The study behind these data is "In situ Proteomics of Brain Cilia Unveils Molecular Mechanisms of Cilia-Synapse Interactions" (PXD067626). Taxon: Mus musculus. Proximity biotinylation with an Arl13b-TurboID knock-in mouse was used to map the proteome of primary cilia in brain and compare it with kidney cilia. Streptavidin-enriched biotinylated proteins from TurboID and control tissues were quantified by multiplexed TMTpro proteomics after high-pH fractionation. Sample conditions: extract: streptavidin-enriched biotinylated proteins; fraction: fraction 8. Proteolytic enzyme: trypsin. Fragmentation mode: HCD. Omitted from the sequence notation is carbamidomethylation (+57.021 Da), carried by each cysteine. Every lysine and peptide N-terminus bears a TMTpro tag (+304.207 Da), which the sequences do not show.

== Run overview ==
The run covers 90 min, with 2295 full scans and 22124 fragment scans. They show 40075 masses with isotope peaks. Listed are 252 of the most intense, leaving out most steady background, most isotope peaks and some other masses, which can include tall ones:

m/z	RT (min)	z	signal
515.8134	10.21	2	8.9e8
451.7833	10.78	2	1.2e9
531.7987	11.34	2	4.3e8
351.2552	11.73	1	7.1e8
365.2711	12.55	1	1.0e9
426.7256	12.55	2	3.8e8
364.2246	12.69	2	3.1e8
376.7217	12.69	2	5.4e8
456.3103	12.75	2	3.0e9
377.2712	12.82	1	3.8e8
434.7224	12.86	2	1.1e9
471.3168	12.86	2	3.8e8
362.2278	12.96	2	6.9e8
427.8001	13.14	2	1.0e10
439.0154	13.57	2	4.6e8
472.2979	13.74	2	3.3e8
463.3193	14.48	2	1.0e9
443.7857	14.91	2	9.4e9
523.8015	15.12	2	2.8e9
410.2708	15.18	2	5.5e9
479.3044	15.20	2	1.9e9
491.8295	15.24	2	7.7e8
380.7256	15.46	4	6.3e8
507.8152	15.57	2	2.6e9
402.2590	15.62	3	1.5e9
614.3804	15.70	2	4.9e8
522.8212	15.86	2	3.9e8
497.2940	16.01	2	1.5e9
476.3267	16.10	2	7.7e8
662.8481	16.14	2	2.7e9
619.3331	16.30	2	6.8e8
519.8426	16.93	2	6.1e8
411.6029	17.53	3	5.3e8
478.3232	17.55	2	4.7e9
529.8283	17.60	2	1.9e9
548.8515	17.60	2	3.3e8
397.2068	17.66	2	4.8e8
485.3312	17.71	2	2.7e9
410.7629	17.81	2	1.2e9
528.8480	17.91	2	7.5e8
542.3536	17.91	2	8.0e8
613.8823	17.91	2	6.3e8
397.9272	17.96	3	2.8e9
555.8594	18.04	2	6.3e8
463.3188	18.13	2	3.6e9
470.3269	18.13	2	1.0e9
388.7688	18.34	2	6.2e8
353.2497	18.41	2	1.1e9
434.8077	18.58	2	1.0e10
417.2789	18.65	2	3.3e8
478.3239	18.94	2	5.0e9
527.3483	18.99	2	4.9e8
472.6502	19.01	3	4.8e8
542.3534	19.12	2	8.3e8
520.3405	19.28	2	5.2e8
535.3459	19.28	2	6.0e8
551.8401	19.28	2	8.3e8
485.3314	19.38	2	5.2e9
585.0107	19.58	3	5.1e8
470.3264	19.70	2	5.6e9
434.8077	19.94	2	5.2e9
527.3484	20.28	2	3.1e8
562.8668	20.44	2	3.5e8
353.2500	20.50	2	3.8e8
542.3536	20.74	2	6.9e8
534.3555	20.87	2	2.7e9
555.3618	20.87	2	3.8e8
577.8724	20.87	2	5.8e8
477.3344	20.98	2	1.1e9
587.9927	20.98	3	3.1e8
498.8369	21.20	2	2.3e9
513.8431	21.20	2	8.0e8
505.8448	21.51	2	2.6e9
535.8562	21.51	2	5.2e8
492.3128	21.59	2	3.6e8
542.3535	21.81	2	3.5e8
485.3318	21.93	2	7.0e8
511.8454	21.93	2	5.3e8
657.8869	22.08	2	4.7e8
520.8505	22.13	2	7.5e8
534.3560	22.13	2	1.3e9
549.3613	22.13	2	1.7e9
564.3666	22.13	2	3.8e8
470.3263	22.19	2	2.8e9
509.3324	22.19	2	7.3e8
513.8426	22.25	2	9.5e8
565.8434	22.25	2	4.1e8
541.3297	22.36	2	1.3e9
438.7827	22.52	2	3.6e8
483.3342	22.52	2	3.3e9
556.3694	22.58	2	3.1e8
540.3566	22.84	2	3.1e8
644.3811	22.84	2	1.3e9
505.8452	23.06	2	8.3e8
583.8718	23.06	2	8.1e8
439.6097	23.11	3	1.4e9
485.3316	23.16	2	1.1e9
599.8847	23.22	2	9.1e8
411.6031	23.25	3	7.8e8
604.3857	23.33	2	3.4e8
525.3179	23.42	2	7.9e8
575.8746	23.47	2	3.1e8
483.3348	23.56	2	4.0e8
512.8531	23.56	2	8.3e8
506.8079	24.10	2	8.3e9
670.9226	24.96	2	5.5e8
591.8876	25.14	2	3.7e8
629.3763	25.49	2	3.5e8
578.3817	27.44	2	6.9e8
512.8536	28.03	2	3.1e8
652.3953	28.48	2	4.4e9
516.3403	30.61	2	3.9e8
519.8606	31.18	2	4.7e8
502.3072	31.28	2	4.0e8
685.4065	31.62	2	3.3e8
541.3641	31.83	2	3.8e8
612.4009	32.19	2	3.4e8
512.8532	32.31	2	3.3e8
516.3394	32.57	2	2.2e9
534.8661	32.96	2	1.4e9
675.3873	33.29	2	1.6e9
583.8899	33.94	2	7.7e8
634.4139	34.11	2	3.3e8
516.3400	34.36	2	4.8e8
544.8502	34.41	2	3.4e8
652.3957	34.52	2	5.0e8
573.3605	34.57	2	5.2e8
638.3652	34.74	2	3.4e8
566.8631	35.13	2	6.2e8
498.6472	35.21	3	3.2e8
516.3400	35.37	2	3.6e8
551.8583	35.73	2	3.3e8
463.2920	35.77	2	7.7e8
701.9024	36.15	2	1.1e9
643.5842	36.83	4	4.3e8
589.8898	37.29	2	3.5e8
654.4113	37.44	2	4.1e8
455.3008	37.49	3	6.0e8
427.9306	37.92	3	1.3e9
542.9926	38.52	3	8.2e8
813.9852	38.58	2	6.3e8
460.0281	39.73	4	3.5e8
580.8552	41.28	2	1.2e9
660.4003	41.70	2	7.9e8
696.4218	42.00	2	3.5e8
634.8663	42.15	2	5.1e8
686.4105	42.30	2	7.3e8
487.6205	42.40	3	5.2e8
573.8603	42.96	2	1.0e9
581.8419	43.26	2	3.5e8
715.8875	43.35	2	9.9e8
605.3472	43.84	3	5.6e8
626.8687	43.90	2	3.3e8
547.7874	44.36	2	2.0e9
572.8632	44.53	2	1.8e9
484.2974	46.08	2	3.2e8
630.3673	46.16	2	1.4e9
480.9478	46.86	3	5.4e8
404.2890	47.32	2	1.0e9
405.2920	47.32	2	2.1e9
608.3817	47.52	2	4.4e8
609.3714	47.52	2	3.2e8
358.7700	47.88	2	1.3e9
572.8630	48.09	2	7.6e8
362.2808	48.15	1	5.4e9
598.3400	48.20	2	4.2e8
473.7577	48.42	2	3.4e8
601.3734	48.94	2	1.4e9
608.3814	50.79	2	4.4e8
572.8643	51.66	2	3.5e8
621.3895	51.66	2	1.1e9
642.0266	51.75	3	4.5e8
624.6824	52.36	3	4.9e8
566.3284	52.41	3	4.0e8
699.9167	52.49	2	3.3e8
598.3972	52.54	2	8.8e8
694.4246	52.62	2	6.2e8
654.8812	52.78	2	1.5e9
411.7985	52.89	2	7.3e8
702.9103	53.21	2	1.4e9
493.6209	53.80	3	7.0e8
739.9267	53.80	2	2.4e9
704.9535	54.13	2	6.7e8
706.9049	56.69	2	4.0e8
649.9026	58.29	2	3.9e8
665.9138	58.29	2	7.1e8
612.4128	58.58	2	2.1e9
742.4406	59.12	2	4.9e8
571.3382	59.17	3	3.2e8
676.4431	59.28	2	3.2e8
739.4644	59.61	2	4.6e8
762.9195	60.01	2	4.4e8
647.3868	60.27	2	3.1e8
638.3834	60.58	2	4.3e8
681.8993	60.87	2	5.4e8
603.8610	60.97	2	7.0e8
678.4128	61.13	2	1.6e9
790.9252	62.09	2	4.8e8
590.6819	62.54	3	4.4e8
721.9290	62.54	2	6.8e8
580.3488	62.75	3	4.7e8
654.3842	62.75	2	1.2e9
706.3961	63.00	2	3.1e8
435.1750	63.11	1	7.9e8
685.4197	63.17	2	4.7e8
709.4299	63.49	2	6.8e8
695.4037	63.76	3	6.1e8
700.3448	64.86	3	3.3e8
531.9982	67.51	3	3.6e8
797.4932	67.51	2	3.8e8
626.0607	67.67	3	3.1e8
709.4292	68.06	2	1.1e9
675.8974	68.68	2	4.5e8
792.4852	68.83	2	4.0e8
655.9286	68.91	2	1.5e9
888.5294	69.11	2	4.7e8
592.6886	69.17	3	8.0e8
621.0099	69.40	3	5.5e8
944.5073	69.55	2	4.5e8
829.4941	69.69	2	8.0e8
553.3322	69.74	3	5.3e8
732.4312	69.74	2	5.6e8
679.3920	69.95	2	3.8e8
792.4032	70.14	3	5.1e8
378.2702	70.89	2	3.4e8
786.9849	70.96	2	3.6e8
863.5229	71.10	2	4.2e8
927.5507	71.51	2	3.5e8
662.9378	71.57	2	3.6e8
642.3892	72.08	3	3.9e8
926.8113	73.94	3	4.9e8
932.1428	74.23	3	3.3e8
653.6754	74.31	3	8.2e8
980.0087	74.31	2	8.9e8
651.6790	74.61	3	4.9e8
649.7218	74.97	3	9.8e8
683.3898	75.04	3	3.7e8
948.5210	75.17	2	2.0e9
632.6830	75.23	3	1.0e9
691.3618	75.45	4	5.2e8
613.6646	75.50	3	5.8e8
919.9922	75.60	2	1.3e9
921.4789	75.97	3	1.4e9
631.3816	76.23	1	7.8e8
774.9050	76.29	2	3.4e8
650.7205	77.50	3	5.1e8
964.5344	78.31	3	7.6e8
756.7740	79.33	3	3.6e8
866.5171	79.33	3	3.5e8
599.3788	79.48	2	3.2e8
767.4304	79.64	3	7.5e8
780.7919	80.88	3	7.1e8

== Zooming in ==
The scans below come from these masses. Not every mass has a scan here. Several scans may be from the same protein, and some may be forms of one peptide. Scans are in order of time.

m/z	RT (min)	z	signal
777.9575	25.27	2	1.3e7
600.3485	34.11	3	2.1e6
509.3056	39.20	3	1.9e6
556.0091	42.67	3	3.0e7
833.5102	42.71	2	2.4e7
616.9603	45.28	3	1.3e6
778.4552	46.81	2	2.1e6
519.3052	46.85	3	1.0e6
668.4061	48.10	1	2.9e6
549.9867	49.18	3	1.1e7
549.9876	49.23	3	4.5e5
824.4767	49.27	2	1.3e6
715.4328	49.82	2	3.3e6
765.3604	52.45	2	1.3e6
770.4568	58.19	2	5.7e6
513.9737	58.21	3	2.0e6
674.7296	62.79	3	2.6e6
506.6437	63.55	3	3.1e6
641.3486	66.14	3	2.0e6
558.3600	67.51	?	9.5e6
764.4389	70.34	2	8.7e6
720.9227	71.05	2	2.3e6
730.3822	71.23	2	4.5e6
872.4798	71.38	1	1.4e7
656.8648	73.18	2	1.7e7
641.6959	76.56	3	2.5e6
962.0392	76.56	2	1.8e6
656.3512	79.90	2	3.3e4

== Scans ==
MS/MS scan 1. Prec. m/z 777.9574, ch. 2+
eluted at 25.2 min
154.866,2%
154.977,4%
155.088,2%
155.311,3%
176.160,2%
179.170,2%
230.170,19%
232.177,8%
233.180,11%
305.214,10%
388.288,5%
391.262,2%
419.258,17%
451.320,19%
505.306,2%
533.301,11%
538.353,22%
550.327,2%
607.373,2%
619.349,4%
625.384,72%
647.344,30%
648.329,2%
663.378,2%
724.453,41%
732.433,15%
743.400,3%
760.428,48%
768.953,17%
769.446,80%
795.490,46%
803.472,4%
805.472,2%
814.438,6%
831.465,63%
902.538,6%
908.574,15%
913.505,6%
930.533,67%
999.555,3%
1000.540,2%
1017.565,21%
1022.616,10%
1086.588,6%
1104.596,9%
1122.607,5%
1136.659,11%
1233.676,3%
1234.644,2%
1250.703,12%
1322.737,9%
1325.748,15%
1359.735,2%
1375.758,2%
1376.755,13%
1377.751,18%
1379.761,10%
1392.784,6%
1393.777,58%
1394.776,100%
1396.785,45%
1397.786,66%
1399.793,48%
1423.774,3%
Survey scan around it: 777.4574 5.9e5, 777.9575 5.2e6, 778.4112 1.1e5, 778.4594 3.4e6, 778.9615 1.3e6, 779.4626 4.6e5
Identified fragments:
451.320: y(1) +K
538.353: y(2) +S
625.384: y(3) +S
724.453: y(4) +V
795.490: y(5) +A
908.574: y(6) +L
1022.616: y(7) +N
1136.659: y(8) +N
419.258: b(1) +N
533.301: b(2) +N
647.344: b(3) +N
760.428: b(4) +L
831.465: b(5) +A
930.533: b(6) +V
1017.565: b(7) +S
1104.596: b(8) +S
607.373: y(3)-H2O
743.400: b(4)-NH3
814.438: b(5)-NH3
913.505: b(6)-NH3
999.555: b(7)-H2O
1000.540: b(7)-NH3
1086.588: b(8)-H2O
391.262: a(1)
505.306: a(2)
619.349: a(3)
732.433: a(4)
803.472: a(5)
902.538: a(6)
768.953: precursor-H2O(2+)
769.446: precursor-NH3(2+)
305.214: cleaved tag
Interpretation: NNNLAVSSK (99%)
Source protein: V-type proton ATPase subunit C 1 (Atp6v1c1, Q9Z1G3)

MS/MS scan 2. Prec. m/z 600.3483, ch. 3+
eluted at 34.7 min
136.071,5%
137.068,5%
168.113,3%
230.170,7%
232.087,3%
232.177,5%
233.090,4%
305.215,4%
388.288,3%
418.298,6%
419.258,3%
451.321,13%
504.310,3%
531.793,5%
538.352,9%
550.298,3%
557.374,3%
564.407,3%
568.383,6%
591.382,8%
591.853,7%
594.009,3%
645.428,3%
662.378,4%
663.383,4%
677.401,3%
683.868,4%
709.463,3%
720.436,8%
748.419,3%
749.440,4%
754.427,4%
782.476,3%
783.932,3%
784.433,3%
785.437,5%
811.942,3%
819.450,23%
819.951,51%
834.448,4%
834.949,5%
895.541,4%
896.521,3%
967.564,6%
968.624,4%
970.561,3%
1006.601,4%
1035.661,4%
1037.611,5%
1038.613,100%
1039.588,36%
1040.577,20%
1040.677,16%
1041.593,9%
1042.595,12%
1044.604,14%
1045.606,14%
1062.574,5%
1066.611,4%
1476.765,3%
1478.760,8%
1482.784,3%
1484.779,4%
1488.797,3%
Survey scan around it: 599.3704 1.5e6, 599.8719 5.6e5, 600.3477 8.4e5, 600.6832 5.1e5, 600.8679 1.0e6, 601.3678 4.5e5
Identified fragments:
451.321: y(1) +K
538.352: y(2) +S
754.427: y(4) +SE
1062.574: y(7) +PPN
531.793: y(7)(2+)
418.298: b(1) +L
1045.606: b(6)
557.374: b(2)-NH3
720.436: b(3)-NH3
709.463: a(3)
305.215: cleaved tag
Interpretation: LRYPPNSESK (90%)
Source protein: Aldehyde dehydrogenase family 3 member A2 (Aldh3a2, P47740)

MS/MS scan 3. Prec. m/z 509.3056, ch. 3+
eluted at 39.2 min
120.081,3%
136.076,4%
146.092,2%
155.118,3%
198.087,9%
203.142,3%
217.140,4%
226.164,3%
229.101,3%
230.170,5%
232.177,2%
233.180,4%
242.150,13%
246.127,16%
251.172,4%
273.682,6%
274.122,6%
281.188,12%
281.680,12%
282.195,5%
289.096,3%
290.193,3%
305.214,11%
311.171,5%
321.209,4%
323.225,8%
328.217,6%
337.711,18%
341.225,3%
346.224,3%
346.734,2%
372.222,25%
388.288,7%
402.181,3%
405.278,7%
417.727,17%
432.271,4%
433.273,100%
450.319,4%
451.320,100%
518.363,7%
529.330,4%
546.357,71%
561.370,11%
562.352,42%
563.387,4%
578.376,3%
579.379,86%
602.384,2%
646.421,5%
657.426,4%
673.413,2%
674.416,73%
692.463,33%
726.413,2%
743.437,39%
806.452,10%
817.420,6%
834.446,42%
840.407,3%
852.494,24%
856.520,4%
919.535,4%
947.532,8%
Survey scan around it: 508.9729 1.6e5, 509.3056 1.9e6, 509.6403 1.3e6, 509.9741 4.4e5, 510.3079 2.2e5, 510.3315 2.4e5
Identified fragments:
451.320: y(1) +K
226.164: y(1)(2+)
579.379: y(2) +Q
290.193: y(2)(2+)
692.463: y(3) +L
346.734: y(3)(2+)
852.494: y(4) +C
433.273: b(1) +Q
546.357: b(2) +I
674.416: b(3) +Q
834.446: b(4) +C
947.532: b(5) +L
561.370: y(2)-H2O
562.352: y(2)-NH3
281.680: y(2)-NH3(2+)
529.330: b(2)-NH3
817.420: b(4)-NH3
405.278: a(1)
518.363: a(2)
646.421: a(3)
806.452: a(4)
919.535: a(5)
242.150: internal IQ
246.127: internal CL-CO
274.122: internal CL
289.096: internal QC
402.181: internal IQC
305.214: cleaved tag
Interpretation: QIQCLQK (99%)
Source protein: cAMP-dependent protein kinase type I-alpha regulatory subunit (Prkar1a, Q9DBC7)

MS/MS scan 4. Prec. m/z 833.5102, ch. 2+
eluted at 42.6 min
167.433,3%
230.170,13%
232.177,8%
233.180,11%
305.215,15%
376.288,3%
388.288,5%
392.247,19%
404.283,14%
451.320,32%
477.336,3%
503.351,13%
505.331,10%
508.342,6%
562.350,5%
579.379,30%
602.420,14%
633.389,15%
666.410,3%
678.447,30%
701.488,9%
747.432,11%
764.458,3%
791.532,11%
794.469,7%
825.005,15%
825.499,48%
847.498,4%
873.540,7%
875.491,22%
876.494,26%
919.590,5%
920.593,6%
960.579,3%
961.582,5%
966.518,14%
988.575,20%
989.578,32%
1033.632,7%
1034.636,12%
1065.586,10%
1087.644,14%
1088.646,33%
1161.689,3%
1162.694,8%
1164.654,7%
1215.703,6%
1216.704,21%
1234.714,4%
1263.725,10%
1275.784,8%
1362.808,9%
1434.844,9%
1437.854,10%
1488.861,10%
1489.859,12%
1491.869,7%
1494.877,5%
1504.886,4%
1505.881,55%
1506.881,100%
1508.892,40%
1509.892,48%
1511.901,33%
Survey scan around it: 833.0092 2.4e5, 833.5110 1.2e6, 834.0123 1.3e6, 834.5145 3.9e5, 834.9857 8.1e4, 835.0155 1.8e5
Identified fragments:
451.320: y(1) +K
579.379: y(2) +Q
678.447: y(3) +V
791.532: y(4) +I
919.590: y(5) +Q
1033.632: y(6) +N
1161.689: y(7) +Q
392.247: b(1) +S
505.331: b(2) +L
633.389: b(3) +Q
747.432: b(4) +N
875.491: b(5) +Q
988.575: b(6) +I
1087.644: b(7) +V
1215.703: b(8) +Q
562.350: y(2)-NH3
477.336: a(2)
847.498: a(5)
960.579: a(6)
825.005: precursor-NH3(2+)
305.215: cleaved tag
Interpretation: SLQNQIVQK (99%)
Source protein: Aldehyde dehydrogenase family 3 member A2 (Aldh3a2, P47740)

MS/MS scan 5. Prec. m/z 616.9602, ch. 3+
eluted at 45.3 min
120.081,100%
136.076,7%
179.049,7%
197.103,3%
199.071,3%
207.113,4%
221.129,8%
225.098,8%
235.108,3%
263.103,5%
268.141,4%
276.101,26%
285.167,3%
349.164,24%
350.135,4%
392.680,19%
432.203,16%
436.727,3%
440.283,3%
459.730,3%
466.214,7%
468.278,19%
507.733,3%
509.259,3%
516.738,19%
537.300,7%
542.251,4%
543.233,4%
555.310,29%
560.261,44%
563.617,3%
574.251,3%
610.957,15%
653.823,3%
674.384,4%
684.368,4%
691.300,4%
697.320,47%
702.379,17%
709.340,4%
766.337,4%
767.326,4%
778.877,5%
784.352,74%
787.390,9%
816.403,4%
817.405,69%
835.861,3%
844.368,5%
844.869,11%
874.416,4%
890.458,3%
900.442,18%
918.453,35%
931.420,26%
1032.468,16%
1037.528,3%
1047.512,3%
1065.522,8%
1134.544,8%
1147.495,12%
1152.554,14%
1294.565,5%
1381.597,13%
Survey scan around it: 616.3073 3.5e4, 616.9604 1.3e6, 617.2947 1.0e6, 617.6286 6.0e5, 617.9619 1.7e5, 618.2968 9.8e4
Identified fragments:
179.049: y(1) +C
276.101: y(2) +P
432.203: y(3) +R
560.261: y(4) +Q
697.320: y(5) +H
349.164: y(5)(2+)
784.352: y(6) +S
392.680: y(6)(2+)
931.420: y(7) +F
466.214: y(7)(2+)
1032.468: y(8) +T
516.738: y(8)(2+)
1147.495: y(9) +D
574.251: y(9)(2+)
1294.565: y(10) +F
1381.597: y(11) +S
691.300: y(11)(2+)
468.278: b(1) +Y
555.310: b(2) +S
702.379: b(3) +F
817.405: b(4) +D
918.453: b(5) +T
1065.522: b(6) +F
1152.554: b(7) +S
709.340: b(9)(2+) +HQ
787.390: b(10)(2+) +R
542.251: y(4)-H2O
543.233: y(4)-NH3
766.337: y(6)-H2O
767.326: y(6)-NH3
507.733: y(8)-H2O(2+)
537.300: b(2)-H2O
684.368: b(3)-H2O
900.442: b(5)-H2O
1047.512: b(6)-H2O
1134.544: b(7)-H2O
778.877: b(10)-NH3(2+)
440.283: a(1)
674.384: a(3)
890.458: a(5)
1037.528: a(6)
610.957: precursor-H2O(3+)
197.103: internal SH-CO
207.113: internal SF-CO
225.098: internal SH
235.108: internal SF
263.103: internal FD
285.167: internal QR
350.135: internal SFD
509.259: internal SHQR
120.081: immonium F
136.076: immonium Y
Interpretation: YSFDTFSHQRPC (99%)
Source protein: Aldehyde dehydrogenase family 3 member A2 (Aldh3a2, P47740)

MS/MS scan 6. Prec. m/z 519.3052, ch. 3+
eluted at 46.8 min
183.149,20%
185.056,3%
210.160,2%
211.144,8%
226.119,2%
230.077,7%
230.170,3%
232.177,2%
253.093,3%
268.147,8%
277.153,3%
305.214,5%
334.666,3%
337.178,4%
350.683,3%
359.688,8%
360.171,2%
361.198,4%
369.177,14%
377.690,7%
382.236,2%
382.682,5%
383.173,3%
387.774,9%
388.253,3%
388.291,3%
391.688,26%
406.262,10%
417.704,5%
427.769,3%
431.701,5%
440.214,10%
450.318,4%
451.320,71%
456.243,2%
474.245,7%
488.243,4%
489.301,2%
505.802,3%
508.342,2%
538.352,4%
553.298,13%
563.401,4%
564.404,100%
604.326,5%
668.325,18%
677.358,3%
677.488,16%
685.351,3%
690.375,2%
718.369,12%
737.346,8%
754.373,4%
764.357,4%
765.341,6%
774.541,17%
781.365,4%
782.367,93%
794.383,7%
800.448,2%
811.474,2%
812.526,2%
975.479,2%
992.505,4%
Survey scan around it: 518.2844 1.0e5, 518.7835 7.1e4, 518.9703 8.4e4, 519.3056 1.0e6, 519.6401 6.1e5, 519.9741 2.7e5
Identified fragments:
451.320: y(1) +K
564.404: y(2) +L
677.488: y(3) +L
774.541: y(4) +P
387.774: y(4)(2+)
406.262: b(1) +T
553.298: b(2) +M(ox)
668.325: b(3) +D
782.367: b(4) +N
992.505: b(6) +PL
489.301: b(2)-CH4SO
604.326: b(3)-CH4SO
718.369: b(4)-CH4SO
764.357: b(4)-H2O
765.341: b(4)-NH3
975.479: b(6)-NH3
754.373: a(4)
183.149: internal PL-CO
211.144: internal PL
230.077: internal DN
440.214: internal DNPL
305.214: cleaved tag
Interpretation: TM(ox)DNPLLK (99%)
Source protein: Beta-soluble NSF attachment protein (Napb, P28663)

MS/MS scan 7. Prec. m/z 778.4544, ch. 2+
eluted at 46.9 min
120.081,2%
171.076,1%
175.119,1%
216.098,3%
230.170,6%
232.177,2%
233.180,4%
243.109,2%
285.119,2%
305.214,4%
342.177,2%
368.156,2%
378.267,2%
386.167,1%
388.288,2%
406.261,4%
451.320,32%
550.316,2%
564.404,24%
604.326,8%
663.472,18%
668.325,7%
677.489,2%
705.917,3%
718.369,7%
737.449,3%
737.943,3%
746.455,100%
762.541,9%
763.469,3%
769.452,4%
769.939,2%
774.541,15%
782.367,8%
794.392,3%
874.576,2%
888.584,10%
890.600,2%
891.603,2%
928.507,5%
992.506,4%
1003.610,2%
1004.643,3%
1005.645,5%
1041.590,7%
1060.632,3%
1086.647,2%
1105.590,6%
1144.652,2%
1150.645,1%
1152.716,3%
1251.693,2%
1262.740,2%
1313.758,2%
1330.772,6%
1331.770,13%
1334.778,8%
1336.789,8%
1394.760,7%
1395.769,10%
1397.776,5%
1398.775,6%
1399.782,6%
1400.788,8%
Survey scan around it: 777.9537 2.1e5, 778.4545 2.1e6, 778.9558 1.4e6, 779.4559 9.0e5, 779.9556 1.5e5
The same neutral mass as scan 6, in a different charge state and at about the same time. Recurring here: scan 6's b(1), b(3), b(4), b(6), y(1), y(2), y(3) and y(4).
Identified fragments:
451.320: y(1) +K
564.404: y(2) +L
677.489: y(3) +L
774.541: y(4) +P
888.584: y(5) +N
1003.610: y(6) +D
1150.645: y(7) +M(ox)
406.261: b(1) +T
668.325: b(3) +M(ox)D
782.367: b(4) +N
992.506: b(6) +PL
1105.590: b(7) +L
1086.647: y(7)-CH4SO
604.326: b(3)-CH4SO
718.369: b(4)-CH4SO
928.507: b(6)-CH4SO
1041.590: b(7)-CH4SO
378.267: a(1)
746.455: precursor-CH4SO(2+)
769.452: precursor-H2O(2+)
769.939: precursor-NH3(2+)
305.214: cleaved tag
Interpretation: TM(ox)DNPLLK (99%)
Source protein: Beta-soluble NSF attachment protein (Napb, P28663)

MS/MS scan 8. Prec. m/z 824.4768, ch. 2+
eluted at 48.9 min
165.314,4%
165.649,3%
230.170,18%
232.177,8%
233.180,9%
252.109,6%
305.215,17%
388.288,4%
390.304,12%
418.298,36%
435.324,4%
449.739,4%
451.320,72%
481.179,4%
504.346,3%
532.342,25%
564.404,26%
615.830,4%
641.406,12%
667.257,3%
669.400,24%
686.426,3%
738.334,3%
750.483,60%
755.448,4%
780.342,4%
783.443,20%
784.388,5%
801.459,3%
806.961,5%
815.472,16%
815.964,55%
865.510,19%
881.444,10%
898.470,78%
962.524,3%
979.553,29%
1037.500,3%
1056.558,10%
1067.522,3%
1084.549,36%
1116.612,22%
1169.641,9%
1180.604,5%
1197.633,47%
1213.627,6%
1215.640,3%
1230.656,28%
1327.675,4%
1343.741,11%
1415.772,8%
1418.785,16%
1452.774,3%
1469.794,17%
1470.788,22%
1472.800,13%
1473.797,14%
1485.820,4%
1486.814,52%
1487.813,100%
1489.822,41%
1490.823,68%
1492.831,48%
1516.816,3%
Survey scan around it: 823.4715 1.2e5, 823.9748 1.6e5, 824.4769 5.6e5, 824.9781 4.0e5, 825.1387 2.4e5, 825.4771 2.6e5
Identified fragments:
451.320: y(1) +K
564.404: y(2) +I
750.483: y(3) +W
865.510: y(4) +D
979.553: y(5) +N
1116.612: y(6) +H
1230.656: y(7) +N
615.830: y(7)(2+)
418.298: b(1) +L
532.342: b(2) +N
669.400: b(3) +H
783.443: b(4) +N
898.470: b(5) +D
449.739: b(5)(2+)
1084.549: b(6) +W
1197.633: b(7) +I
962.524: y(5)-NH3
1213.627: y(7)-NH3
881.444: b(5)-NH3
1067.522: b(6)-NH3
1180.604: b(7)-NH3
390.304: a(1)
504.346: a(2)
641.406: a(3)
755.448: a(4)
1056.558: a(6)
1169.641: a(7)
815.472: precursor-H2O(2+)
815.964: precursor-NH3(2+)
252.109: internal NH
481.179: internal NHND
305.215: cleaved tag
Interpretation: LNHNDWIK (99%)
Source protein: V-type proton ATPase subunit C 1 (Atp6v1c1, Q9Z1G3)

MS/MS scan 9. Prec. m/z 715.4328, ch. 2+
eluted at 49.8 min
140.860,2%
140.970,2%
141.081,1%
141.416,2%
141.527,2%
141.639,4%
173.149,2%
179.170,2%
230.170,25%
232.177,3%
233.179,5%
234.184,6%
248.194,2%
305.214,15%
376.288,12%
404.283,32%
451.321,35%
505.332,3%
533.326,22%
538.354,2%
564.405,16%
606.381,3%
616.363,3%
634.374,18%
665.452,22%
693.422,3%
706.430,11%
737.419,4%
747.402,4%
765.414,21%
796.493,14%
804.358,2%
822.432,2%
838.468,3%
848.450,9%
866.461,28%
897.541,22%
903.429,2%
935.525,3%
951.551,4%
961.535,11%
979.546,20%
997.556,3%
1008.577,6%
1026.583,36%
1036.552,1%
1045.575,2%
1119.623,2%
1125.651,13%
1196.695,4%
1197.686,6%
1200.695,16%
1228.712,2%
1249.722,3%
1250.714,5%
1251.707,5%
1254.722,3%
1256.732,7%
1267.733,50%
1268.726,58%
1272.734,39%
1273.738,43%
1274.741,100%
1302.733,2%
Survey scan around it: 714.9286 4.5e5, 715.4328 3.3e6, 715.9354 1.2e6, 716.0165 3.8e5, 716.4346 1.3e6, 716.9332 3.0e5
Identified fragments:
451.321: y(1) +K
564.405: y(2) +L
665.452: y(3) +T
796.493: y(4) +M
897.541: y(5) +T
1026.583: y(6) +E
404.283: b(1) +V
533.326: b(2) +E
634.374: b(3) +T
765.414: b(4) +M
866.461: b(5) +T
979.546: b(6) +L
1008.577: y(6)-H2O
616.363: b(3)-H2O
747.402: b(4)-H2O
848.450: b(5)-H2O
961.535: b(6)-H2O
376.288: a(1)
505.332: a(2)
606.381: a(3)
737.419: a(4)
838.468: a(5)
951.551: a(6)
706.430: precursor-H2O(2+)
305.214: cleaved tag
Interpretation: VETMTLK (99%)
Source protein: Syndecan-2 (Sdc2, P43407)

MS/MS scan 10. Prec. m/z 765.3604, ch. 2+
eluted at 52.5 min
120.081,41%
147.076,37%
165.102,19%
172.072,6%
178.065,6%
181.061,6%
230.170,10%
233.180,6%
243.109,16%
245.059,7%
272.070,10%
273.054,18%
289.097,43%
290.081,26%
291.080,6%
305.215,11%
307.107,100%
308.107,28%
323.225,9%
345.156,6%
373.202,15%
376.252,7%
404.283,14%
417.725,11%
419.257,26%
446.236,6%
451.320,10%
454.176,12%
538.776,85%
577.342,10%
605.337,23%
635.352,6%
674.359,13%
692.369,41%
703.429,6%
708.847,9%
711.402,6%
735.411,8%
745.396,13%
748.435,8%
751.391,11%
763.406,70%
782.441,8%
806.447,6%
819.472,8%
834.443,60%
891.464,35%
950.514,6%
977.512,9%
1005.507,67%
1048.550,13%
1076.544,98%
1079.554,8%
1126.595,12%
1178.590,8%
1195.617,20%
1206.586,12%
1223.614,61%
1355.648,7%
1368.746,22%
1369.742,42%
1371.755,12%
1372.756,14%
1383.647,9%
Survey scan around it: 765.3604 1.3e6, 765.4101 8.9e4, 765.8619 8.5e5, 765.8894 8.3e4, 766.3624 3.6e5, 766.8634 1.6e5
Identified fragments:
147.076: y(1) +Q
307.107: y(2) +C
454.176: y(3) +F
419.257: b(1) +N
605.337: b(2) +W
692.369: b(3) +S
763.406: b(4) +A
834.443: b(5) +A
891.464: b(6) +G
1005.507: b(7) +N
1076.544: b(8) +A
1223.614: b(9) +F
1383.647: b(10) +C
289.097: y(2)-H2O
290.081: y(2)-NH3
674.359: b(3)-H2O
745.396: b(4)-H2O
1206.586: b(9)-NH3
577.342: a(2)
735.411: a(4)
806.447: a(5)
977.512: a(7)
1048.550: a(8)
1195.617: a(9)
1355.648: a(10)
172.072: internal GN
243.109: internal AGN
308.107: internal FC
345.156: internal WSA
120.081: immonium F
305.215: cleaved tag
Interpretation: NWSAAGNAFCQ (99%)
Source protein: Beta-soluble NSF attachment protein (Napb, P28663) (or a close relative)

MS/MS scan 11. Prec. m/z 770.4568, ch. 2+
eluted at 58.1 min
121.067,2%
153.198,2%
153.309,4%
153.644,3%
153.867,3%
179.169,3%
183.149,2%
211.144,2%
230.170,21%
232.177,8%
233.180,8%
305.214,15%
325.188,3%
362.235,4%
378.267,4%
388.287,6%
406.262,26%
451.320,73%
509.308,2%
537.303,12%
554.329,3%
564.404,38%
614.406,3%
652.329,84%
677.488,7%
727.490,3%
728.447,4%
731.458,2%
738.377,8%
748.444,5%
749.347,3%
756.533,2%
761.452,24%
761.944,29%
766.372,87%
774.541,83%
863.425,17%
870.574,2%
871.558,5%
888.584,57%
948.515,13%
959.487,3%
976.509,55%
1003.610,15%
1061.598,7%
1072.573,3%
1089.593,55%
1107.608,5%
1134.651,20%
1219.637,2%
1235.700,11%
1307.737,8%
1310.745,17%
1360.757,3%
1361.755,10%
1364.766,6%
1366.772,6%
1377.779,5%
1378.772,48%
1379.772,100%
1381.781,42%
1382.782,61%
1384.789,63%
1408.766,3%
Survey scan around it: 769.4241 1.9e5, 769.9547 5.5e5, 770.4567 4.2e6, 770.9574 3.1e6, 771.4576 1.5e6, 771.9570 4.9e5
Compared with scan 6, this peptide measures about 15.99 Da lighter. Shared peaks include that scan's b(1), y(1), y(2), y(3) and y(4). Moved by the same mass: scan 6's b(2) to 537.303, b(3) to 652.329, b(4) to 766.372, b(6) to 976.509.
Identified fragments:
451.320: y(1) +K
564.404: y(2) +L
677.488: y(3) +L
774.541: y(4) +P
888.584: y(5) +N
1003.610: y(6) +D
1134.651: y(7) +M
406.262: b(1) +T
537.303: b(2) +M
652.329: b(3) +D
766.372: b(4) +N
863.425: b(5) +P
976.509: b(6) +L
1089.593: b(7) +L
756.533: y(4)-H2O
871.558: y(5)-NH3
749.347: b(4)-NH3
959.487: b(6)-NH3
1072.573: b(7)-NH3
378.267: a(1)
509.308: a(2)
738.377: a(4)
948.515: a(6)
1061.598: a(7)
761.452: precursor-H2O(2+)
761.944: precursor-NH3(2+)
183.149: internal PL-CO
211.144: internal PL
325.188: internal NPL
305.214: cleaved tag
Interpretation: TMDNPLLK (99%)
Source protein: Beta-soluble NSF attachment protein (Napb, P28663)

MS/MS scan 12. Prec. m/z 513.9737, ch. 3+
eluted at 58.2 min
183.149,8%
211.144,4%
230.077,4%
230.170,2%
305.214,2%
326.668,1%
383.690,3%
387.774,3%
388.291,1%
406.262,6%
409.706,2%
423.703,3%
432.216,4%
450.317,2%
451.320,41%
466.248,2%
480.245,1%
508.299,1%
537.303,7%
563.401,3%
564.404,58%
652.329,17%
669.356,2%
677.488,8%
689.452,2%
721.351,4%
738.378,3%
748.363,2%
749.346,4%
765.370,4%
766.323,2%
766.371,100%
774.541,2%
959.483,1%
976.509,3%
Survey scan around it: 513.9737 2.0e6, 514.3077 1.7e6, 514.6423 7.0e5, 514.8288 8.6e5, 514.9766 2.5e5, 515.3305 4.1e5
The same neutral mass as scan 11, in a different charge state and at about the same time. Recurring here: that scan's b(2), b(3), b(4), b(6), y(1), y(2), y(3) and y(4).
Identified fragments:
451.320: y(1) +K
564.404: y(2) +L
677.488: y(3) +L
774.541: y(4) +P
387.774: y(4)(2+)
406.262: b(1) +T
537.303: b(2) +M
652.329: b(3) +D
766.371: b(4) +N
976.509: b(6) +PL
748.363: b(4)-H2O
749.346: b(4)-NH3
959.483: b(6)-NH3
738.378: a(4)
508.299: precursor-NH3(3+)
183.149: internal PL-CO
211.144: internal PL
230.077: internal DN
305.214: cleaved tag
Interpretation: TMDNPLLK (99%)
Source protein: Beta-soluble NSF attachment protein (Napb, P28663)

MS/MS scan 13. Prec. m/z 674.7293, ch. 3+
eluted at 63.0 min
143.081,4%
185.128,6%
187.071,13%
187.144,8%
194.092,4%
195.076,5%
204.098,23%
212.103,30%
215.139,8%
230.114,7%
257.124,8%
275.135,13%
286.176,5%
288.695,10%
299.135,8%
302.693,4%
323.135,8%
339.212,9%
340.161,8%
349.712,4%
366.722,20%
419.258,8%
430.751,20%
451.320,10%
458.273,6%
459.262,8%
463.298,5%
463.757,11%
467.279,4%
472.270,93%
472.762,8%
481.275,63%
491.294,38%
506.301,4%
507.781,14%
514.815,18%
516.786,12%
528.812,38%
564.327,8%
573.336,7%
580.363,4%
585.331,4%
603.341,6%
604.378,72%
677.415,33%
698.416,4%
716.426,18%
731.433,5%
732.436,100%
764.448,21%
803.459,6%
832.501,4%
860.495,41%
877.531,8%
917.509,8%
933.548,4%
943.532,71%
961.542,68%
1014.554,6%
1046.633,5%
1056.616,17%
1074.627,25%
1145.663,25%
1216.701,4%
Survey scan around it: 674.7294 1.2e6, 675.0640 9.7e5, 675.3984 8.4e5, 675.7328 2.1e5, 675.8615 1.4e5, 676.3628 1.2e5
Identified fragments:
451.320: y(1) +K
580.363: y(2) +E
677.415: y(3) +P
339.212: y(3)(2+)
764.448: y(4) +S
877.531: y(5) +L
419.258: b(1) +N
603.341: b(3) +PS
716.426: b(4) +I
803.459: b(5) +S
430.751: y(5)-NH3(2+)
585.331: b(3)-H2O
698.416: b(4)-H2O
1014.554: b(7)-H2O
Interpretation: NPSISQTLLSPEK (99%)
Source protein: Proteasome activator complex subunit 4 (Psme4, Q5SSW2)

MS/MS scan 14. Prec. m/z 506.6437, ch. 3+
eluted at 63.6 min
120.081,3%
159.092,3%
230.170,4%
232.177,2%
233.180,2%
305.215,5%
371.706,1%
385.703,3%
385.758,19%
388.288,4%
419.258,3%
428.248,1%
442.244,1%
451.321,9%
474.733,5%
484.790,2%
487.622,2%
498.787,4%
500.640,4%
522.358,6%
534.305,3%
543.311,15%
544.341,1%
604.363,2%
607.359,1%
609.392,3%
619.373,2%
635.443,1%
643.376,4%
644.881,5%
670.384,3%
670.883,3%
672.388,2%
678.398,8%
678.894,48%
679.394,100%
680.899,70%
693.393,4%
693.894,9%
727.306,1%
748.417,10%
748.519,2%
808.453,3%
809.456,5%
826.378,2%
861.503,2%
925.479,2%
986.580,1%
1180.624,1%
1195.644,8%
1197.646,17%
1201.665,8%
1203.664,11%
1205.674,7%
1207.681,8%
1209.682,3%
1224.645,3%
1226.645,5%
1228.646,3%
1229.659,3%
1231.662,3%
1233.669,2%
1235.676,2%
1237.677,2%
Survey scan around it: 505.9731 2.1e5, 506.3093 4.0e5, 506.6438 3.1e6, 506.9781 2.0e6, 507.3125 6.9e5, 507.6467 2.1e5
Identified fragments:
451.321: y(1) +K
522.358: y(2) +A
635.443: y(3) +I
748.519: y(4) +I
986.580: y(6) +SE(na)
419.258: b(1) +N
619.373: b(3) +IS
484.790: y(6)-H2O(2+)
500.640: precursor-H2O(3+)
305.215: cleaved tag
Interpretation: NISEIIAK + a sodium ion in place of a proton (+21.982 Da) (site open) (40%)
Source protein: V-type proton ATPase subunit C 1 (Atp6v1c1, Q9Z1G3), if the peptide is right

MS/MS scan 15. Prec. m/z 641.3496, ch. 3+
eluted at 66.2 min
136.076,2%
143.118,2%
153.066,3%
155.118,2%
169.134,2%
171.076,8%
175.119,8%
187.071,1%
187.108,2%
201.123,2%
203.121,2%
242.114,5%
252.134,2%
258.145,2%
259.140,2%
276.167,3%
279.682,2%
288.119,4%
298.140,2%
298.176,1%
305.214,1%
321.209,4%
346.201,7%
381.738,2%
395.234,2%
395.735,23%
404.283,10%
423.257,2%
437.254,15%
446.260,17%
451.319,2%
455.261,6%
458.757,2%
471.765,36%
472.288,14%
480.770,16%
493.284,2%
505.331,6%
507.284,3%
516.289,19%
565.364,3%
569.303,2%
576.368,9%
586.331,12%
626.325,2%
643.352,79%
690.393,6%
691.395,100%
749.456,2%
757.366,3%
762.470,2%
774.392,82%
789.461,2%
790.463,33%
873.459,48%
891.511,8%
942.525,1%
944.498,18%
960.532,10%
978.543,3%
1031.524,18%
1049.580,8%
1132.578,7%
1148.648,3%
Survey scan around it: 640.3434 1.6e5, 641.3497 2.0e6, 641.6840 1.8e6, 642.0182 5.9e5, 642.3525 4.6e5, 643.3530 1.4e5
Identified fragments:
175.119: y(1) +R
276.167: y(2) +T
472.288: y(4) +PV
586.331: y(5) +N
643.352: y(6) +G
774.392: y(7) +M
873.459: y(8) +V
944.498: y(9) +A
1031.524: y(10) +S
1132.578: y(11) +T
404.283: b(1) +V
505.331: b(2) +T
576.368: b(3) +A
691.395: b(4) +D
790.463: b(5) +V
891.511: b(6) +T
978.543: b(7) +S
1049.580: b(8) +A
1148.648: b(9) +V
259.140: y(2)-NH3
455.261: y(4)-NH3
569.303: y(5)-NH3
626.325: y(6)-NH3
757.366: y(7)-NH3
960.532: b(7)-H2O
762.470: a(5)
187.071: internal AD
201.123: internal VT
258.145: internal SAV
288.119: internal TAD
298.176: internal PVT
305.214: cleaved tag
Interpretation: VTADVTSAVMGNPVTR (99%)
Source protein: SCY1-like protein 2 (Scyl2, Q8CFE4)

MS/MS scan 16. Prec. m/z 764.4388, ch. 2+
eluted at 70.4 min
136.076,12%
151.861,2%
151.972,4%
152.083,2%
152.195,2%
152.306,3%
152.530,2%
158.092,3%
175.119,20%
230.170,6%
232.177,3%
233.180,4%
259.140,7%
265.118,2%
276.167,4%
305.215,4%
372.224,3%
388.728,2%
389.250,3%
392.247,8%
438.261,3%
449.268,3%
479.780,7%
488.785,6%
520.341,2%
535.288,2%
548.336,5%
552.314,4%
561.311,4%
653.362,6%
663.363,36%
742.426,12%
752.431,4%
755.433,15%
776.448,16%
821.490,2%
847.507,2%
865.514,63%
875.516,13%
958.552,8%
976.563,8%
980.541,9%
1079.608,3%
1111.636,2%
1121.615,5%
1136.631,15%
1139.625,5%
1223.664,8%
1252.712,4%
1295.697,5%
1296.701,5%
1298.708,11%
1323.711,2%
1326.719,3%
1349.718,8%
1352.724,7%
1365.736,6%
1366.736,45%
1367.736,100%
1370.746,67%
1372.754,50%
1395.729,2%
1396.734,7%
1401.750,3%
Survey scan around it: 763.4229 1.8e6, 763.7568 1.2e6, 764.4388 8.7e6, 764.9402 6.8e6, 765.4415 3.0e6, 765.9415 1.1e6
Identified fragments:
175.119: y(1) +R
276.167: y(2) +T
389.250: y(3) +I
552.314: y(4) +Y
653.362: y(5) +T
752.431: y(6) +V
865.514: y(7) +L
980.541: y(8) +D
1079.608: y(9) +V
1136.631: y(10) +G
392.247: b(1) +S
449.268: b(2) +G
548.336: b(3) +V
663.363: b(4) +D
776.448: b(5) +L
875.516: b(6) +V
976.563: b(7) +T
1139.625: b(8) +Y
1252.712: b(9) +I
158.092: y(1)-NH3
259.140: y(2)-NH3
372.224: y(3)-NH3
535.288: y(4)-NH3
847.507: y(7)-H2O
958.552: b(7)-H2O
1121.615: b(8)-H2O
520.341: a(3)
1111.636: a(8)
755.433: precursor-H2O(2+)
265.118: internal TY
136.076: immonium Y
305.215: cleaved tag
Interpretation: SGVDLVTYITR (99%)
Source protein: V-type proton ATPase subunit C 1 (Atp6v1c1, Q9Z1G3)

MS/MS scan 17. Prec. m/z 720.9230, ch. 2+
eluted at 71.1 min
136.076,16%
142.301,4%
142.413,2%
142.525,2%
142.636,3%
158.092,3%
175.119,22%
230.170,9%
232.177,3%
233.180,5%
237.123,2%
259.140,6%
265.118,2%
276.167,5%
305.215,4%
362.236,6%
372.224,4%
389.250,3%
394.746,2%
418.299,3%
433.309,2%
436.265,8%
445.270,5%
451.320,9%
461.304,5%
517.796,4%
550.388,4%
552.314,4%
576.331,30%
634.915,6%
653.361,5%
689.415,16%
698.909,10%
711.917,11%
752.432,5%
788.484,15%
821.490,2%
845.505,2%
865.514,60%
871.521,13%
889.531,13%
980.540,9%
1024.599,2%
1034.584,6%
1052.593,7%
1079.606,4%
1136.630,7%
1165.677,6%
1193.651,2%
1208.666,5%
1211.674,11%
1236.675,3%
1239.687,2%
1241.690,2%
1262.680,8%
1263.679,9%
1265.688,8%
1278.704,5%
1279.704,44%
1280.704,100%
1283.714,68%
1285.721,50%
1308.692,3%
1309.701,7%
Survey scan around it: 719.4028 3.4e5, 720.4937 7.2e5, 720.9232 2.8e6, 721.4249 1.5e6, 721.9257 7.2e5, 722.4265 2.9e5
Against scan 16, this peptide measures about 87.03 Da lighter. Recurring here: that scan's y(2), y(3), y(4), y(5), y(6), y(7), y(8) and y(9). Moved by the same mass: scan 16's b(2) to 362.236 (b(1) here), b(3) to 461.304 (b(2) here), b(4) to 576.331 (b(3) here), b(5) to 689.415 (b(4) here), b(6) to 788.484 (b(5) here).
Identified fragments:
175.119: y(1) +R
276.167: y(2) +T
389.250: y(3) +I
552.314: y(4) +Y
653.361: y(5) +T
752.432: y(6) +V
865.514: y(7) +L
980.540: y(8) +D
1079.606: y(9) +V
362.236: b(1) +G
461.304: b(2) +V
576.331: b(3) +D
689.415: b(4) +L
788.484: b(5) +V
889.531: b(6) +T
1052.593: b(7) +Y
1165.677: b(8) +I
158.092: y(1)-NH3
259.140: y(2)-NH3
372.224: y(3)-NH3
871.521: b(6)-H2O
1034.584: b(7)-H2O
433.309: a(2)
1024.599: a(7)
711.917: precursor-H2O(2+)
136.076: immonium Y
305.215: cleaved tag
Interpretation: GVDLVTYITR (99%)
Source protein: V-type proton ATPase subunit C 1 (Atp6v1c1, Q9Z1G3)

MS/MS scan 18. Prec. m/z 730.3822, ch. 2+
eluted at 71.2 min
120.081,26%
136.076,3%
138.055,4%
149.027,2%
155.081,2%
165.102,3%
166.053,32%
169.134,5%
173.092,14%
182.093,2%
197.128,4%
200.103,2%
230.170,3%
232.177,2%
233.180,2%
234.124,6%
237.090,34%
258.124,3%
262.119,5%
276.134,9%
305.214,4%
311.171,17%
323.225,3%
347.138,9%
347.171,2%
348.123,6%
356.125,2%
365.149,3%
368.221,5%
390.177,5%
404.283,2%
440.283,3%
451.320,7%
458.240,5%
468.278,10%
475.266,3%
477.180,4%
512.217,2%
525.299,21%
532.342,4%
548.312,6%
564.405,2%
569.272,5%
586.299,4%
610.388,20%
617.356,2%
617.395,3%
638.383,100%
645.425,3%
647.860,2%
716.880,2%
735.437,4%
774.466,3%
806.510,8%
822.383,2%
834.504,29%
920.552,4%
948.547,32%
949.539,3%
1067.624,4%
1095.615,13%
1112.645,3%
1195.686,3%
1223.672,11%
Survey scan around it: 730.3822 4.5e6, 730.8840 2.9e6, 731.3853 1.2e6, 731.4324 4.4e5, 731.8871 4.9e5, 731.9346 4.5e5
Identified fragments:
166.053: y(1) +M(ox)
237.090: y(2) +A
365.149: y(3) +Q
512.217: y(4) +F
822.383: y(7) +PVN
468.278: b(1) +Y
525.299: b(2) +G
638.383: b(3) +L
735.437: b(4) +P
834.504: b(5) +V
948.547: b(6) +N
1095.615: b(7) +F
1223.672: b(8) +Q
173.092: y(2)-CH4SO
347.138: y(3)-H2O
348.123: y(3)-NH3
440.283: a(1)
610.388: a(3)
806.510: a(5)
920.552: a(6)
1067.624: a(7)
1195.686: a(8)
169.134: internal PV-CO
197.128: internal PV
200.103: internal QA
234.124: internal NF-CO
262.119: internal NF
276.134: internal FQ
311.171: internal PVN
347.171: internal FQA
390.177: internal NFQ
458.240: internal PVNF
586.299: internal PVNFQ
120.081: immonium F
136.076: immonium Y
305.214: cleaved tag
Interpretation: YGLPVNFQAM(ox) (99%)
Source protein: V-type proton ATPase subunit C 1 (Atp6v1c1, Q9Z1G3)

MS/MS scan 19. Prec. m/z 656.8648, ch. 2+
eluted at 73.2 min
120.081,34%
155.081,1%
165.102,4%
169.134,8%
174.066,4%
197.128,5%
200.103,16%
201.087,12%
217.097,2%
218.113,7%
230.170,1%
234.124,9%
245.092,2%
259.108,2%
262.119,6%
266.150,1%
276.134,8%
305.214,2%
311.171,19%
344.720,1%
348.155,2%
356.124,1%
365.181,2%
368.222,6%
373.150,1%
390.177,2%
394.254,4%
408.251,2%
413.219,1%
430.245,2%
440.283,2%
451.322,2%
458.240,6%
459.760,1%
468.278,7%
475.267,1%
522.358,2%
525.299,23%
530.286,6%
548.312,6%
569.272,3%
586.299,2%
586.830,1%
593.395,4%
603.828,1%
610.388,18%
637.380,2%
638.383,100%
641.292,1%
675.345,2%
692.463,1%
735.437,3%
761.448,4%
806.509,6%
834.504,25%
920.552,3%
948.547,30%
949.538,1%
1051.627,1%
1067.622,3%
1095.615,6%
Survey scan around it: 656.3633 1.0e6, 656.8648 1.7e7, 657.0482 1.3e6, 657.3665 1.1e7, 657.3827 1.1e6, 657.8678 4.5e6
Compared with scan 18, this peptide measures about 147.03 Da lighter. Recurring here: that scan's b(1), b(2), b(3), b(4), b(5), b(6) and b(7). Moved by the same mass: that scan's y(3) to 218.113 (y(2) here), y(4) to 365.181 (y(3) here), y(7) to 675.345 (y(6) here).
Identified fragments:
218.113: y(2) +QA
365.181: y(3) +F
675.345: y(6) +PVN
468.278: b(1) +Y
525.299: b(2) +G
638.383: b(3) +L
735.437: b(4) +P
834.504: b(5) +V
948.547: b(6) +N
1095.615: b(7) +F
200.103: y(2)-H2O
201.087: y(2)-NH3
348.155: y(3)-NH3
440.283: a(1)
610.388: a(3)
806.509: a(5)
920.552: a(6)
1067.622: a(7)
169.134: internal PV-CO
197.128: internal PV
234.124: internal NF-CO
262.119: internal NF
276.134: internal FQ
311.171: internal PVN
390.177: internal NFQ
458.240: internal PVNF
586.299: internal PVNFQ
120.081: immonium F
305.214: cleaved tag
Interpretation: YGLPVNFQA (99%)
Source protein: V-type proton ATPase subunit C 1 (Atp6v1c1, Q9Z1G3) (or a close relative)

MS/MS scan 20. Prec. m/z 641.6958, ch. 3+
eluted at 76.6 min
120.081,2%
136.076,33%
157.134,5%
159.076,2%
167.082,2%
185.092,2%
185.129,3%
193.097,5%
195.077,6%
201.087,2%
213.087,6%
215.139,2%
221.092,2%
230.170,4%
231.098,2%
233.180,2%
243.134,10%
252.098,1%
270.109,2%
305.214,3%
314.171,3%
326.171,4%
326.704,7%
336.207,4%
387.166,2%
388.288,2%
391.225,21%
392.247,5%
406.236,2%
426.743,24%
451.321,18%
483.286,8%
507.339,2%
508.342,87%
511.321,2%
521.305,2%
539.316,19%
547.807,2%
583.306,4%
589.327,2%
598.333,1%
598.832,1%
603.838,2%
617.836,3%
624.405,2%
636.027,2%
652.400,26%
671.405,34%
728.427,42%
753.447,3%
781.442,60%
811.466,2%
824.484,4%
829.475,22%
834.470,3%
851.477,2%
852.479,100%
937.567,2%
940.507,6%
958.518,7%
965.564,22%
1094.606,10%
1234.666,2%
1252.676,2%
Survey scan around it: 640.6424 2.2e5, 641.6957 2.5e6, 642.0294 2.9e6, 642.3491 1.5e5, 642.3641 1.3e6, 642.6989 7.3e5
Identified fragments:
451.321: y(1) +K
508.342: y(2) +G
671.405: y(3) +Y
336.207: y(3)(2+)
728.427: y(4) +G
829.475: y(5) +T
958.518: y(6) +E
392.247: b(1) +S
539.316: b(2) +F
652.400: b(3) +L
781.442: b(4) +E
852.479: b(5) +A
965.564: b(6) +L
1094.606: b(7) +E
1252.676: b(9) +TG
811.466: y(5)-H2O
406.236: y(5)-H2O(2+)
940.507: y(6)-H2O
521.305: b(2)-H2O
834.470: b(5)-H2O
1234.666: b(9)-H2O
511.321: a(2)
624.405: a(3)
753.447: a(4)
824.484: a(5)
937.567: a(6)
157.134: internal AL-CO
159.076: internal TG
185.129: internal AL
193.097: internal GY-CO
201.087: internal EA
213.087: internal ET-H2O
215.139: internal LE-CO
221.092: internal GY
231.098: internal ET
243.134: internal LE
314.171: internal LEA
120.081: immonium F
136.076: immonium Y
305.214: cleaved tag
Interpretation: SFLEALETGYGK (99%)
Source protein: Dual specificity calcium/calmodulin-dependent 3',5'-cyclic nucleotide phosphodiesterase 1B (Pde1b, Q01065)

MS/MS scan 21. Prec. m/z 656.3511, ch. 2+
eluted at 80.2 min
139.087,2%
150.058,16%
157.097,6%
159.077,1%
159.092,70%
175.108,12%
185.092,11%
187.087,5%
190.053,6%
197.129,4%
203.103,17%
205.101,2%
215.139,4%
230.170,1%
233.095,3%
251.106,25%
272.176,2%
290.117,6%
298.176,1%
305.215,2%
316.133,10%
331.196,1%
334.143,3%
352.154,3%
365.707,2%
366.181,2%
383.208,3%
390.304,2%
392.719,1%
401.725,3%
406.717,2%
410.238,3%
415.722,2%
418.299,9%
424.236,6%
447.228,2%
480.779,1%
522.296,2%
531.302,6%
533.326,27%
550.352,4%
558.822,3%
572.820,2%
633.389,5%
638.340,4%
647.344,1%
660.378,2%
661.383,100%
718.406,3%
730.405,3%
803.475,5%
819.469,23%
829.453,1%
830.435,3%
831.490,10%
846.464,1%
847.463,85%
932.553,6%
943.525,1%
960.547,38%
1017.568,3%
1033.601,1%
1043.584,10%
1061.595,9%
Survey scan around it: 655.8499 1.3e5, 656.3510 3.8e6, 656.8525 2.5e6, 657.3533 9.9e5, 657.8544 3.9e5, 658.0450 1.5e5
Identified fragments:
150.058: y(1) +M
251.106: y(2) +T
352.154: y(3) +T
418.299: b(1) +L
533.326: b(2) +D
661.383: b(3) +Q
847.463: b(4) +W
960.547: b(5) +L
1061.595: b(6) +T
233.095: y(2)-H2O
334.143: y(3)-H2O
447.228: y(4)-H2O
829.453: b(4)-H2O
830.435: b(4)-NH3
943.525: b(5)-NH3
1043.584: b(6)-H2O
390.304: a(1)
633.389: a(3)
819.469: a(4)
932.553: a(5)
1033.601: a(6)
647.344: precursor-H2O(2+)
175.108: internal TT-CO
185.092: internal TT-H2O
197.129: internal LT-H2O
203.103: internal TT
215.139: internal LT
159.092: immonium W
305.215: cleaved tag
Interpretation: LDQWLTTM (99%)
Source protein: Beta-soluble NSF attachment protein (Napb, P28663) (or a close relative)

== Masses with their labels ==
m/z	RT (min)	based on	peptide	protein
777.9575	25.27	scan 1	NNNLAVSSK	Atp6v1c1
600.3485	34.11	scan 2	LRYPPNSESK	Aldh3a2
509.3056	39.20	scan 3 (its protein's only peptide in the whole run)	QIQCLQK	Prkar1a (rests on one peptide)
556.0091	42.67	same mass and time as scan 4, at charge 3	SLQNQIVQK	Aldh3a2
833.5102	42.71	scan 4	SLQNQIVQK	Aldh3a2
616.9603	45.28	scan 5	YSFDTFSHQRPC	Aldh3a2
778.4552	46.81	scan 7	TM(ox)DNPLLK	Napb
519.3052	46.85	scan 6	TM(ox)DNPLLK	Napb
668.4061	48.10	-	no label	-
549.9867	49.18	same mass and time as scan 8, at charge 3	LNHNDWIK	Atp6v1c1
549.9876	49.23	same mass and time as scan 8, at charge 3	LNHNDWIK	Atp6v1c1
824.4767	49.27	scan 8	LNHNDWIK	Atp6v1c1
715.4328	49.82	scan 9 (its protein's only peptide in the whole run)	VETMTLK	Sdc2 (rests on one peptide)
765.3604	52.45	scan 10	NWSAAGNAFCQ	Napb (or a close relative)
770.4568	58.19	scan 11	TMDNPLLK	Napb
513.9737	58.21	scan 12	TMDNPLLK	Napb
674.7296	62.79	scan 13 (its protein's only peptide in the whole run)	NPSISQTLLSPEK	Psme4 (rests on one peptide)
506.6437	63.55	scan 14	NISEIIAK and a sodium ion in place of a proton (+21.982 Da), position not fixed by the fragments (only a guess)	Atp6v1c1, if the peptide is right
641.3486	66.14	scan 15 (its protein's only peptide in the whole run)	VTADVTSAVMGNPVTR	Scyl2 (rests on one peptide)
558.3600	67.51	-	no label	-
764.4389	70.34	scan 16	SGVDLVTYITR	Atp6v1c1
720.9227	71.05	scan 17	GVDLVTYITR	Atp6v1c1
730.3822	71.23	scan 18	YGLPVNFQAM(ox)	Atp6v1c1
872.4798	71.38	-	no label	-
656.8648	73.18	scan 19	YGLPVNFQA	Atp6v1c1 (or a close relative)
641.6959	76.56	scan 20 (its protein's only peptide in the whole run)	SFLEALETGYGK	Pde1b (rests on one peptide)
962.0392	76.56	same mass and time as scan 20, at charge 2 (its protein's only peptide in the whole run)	SFLEALETGYGK	Pde1b (rests on one peptide)
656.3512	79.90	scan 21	LDQWLTTM	Napb (or a close relative)

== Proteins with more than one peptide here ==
- Scans 1, 8, 16, 17, 18 and 19: 6 peptides of V-type proton ATPase subunit C 1 (Atp6v1c1, Q9Z1G3). These scans cover residues 29-37, 94-104, 192-199 and 310-319 of its 382 residues. 1 of the peptides could also come from a close relative. Scan 14 may belong here too.
- Scans 2, 4 and 5: 3 peptides of Aldehyde dehydrogenase family 3 member A2 (Aldh3a2, P47740). These scans cover residues 252-260, 414-425 and 438-447 of its 484 residues.
- Scans 6, 7, 10, 11, 12 and 21: 3 peptides of Beta-soluble NSF attachment protein (Napb, P28663). These scans cover residues 57-67, 192-199 and 272-279 of its 298 residues. 2 of the peptides could also come from a close relative.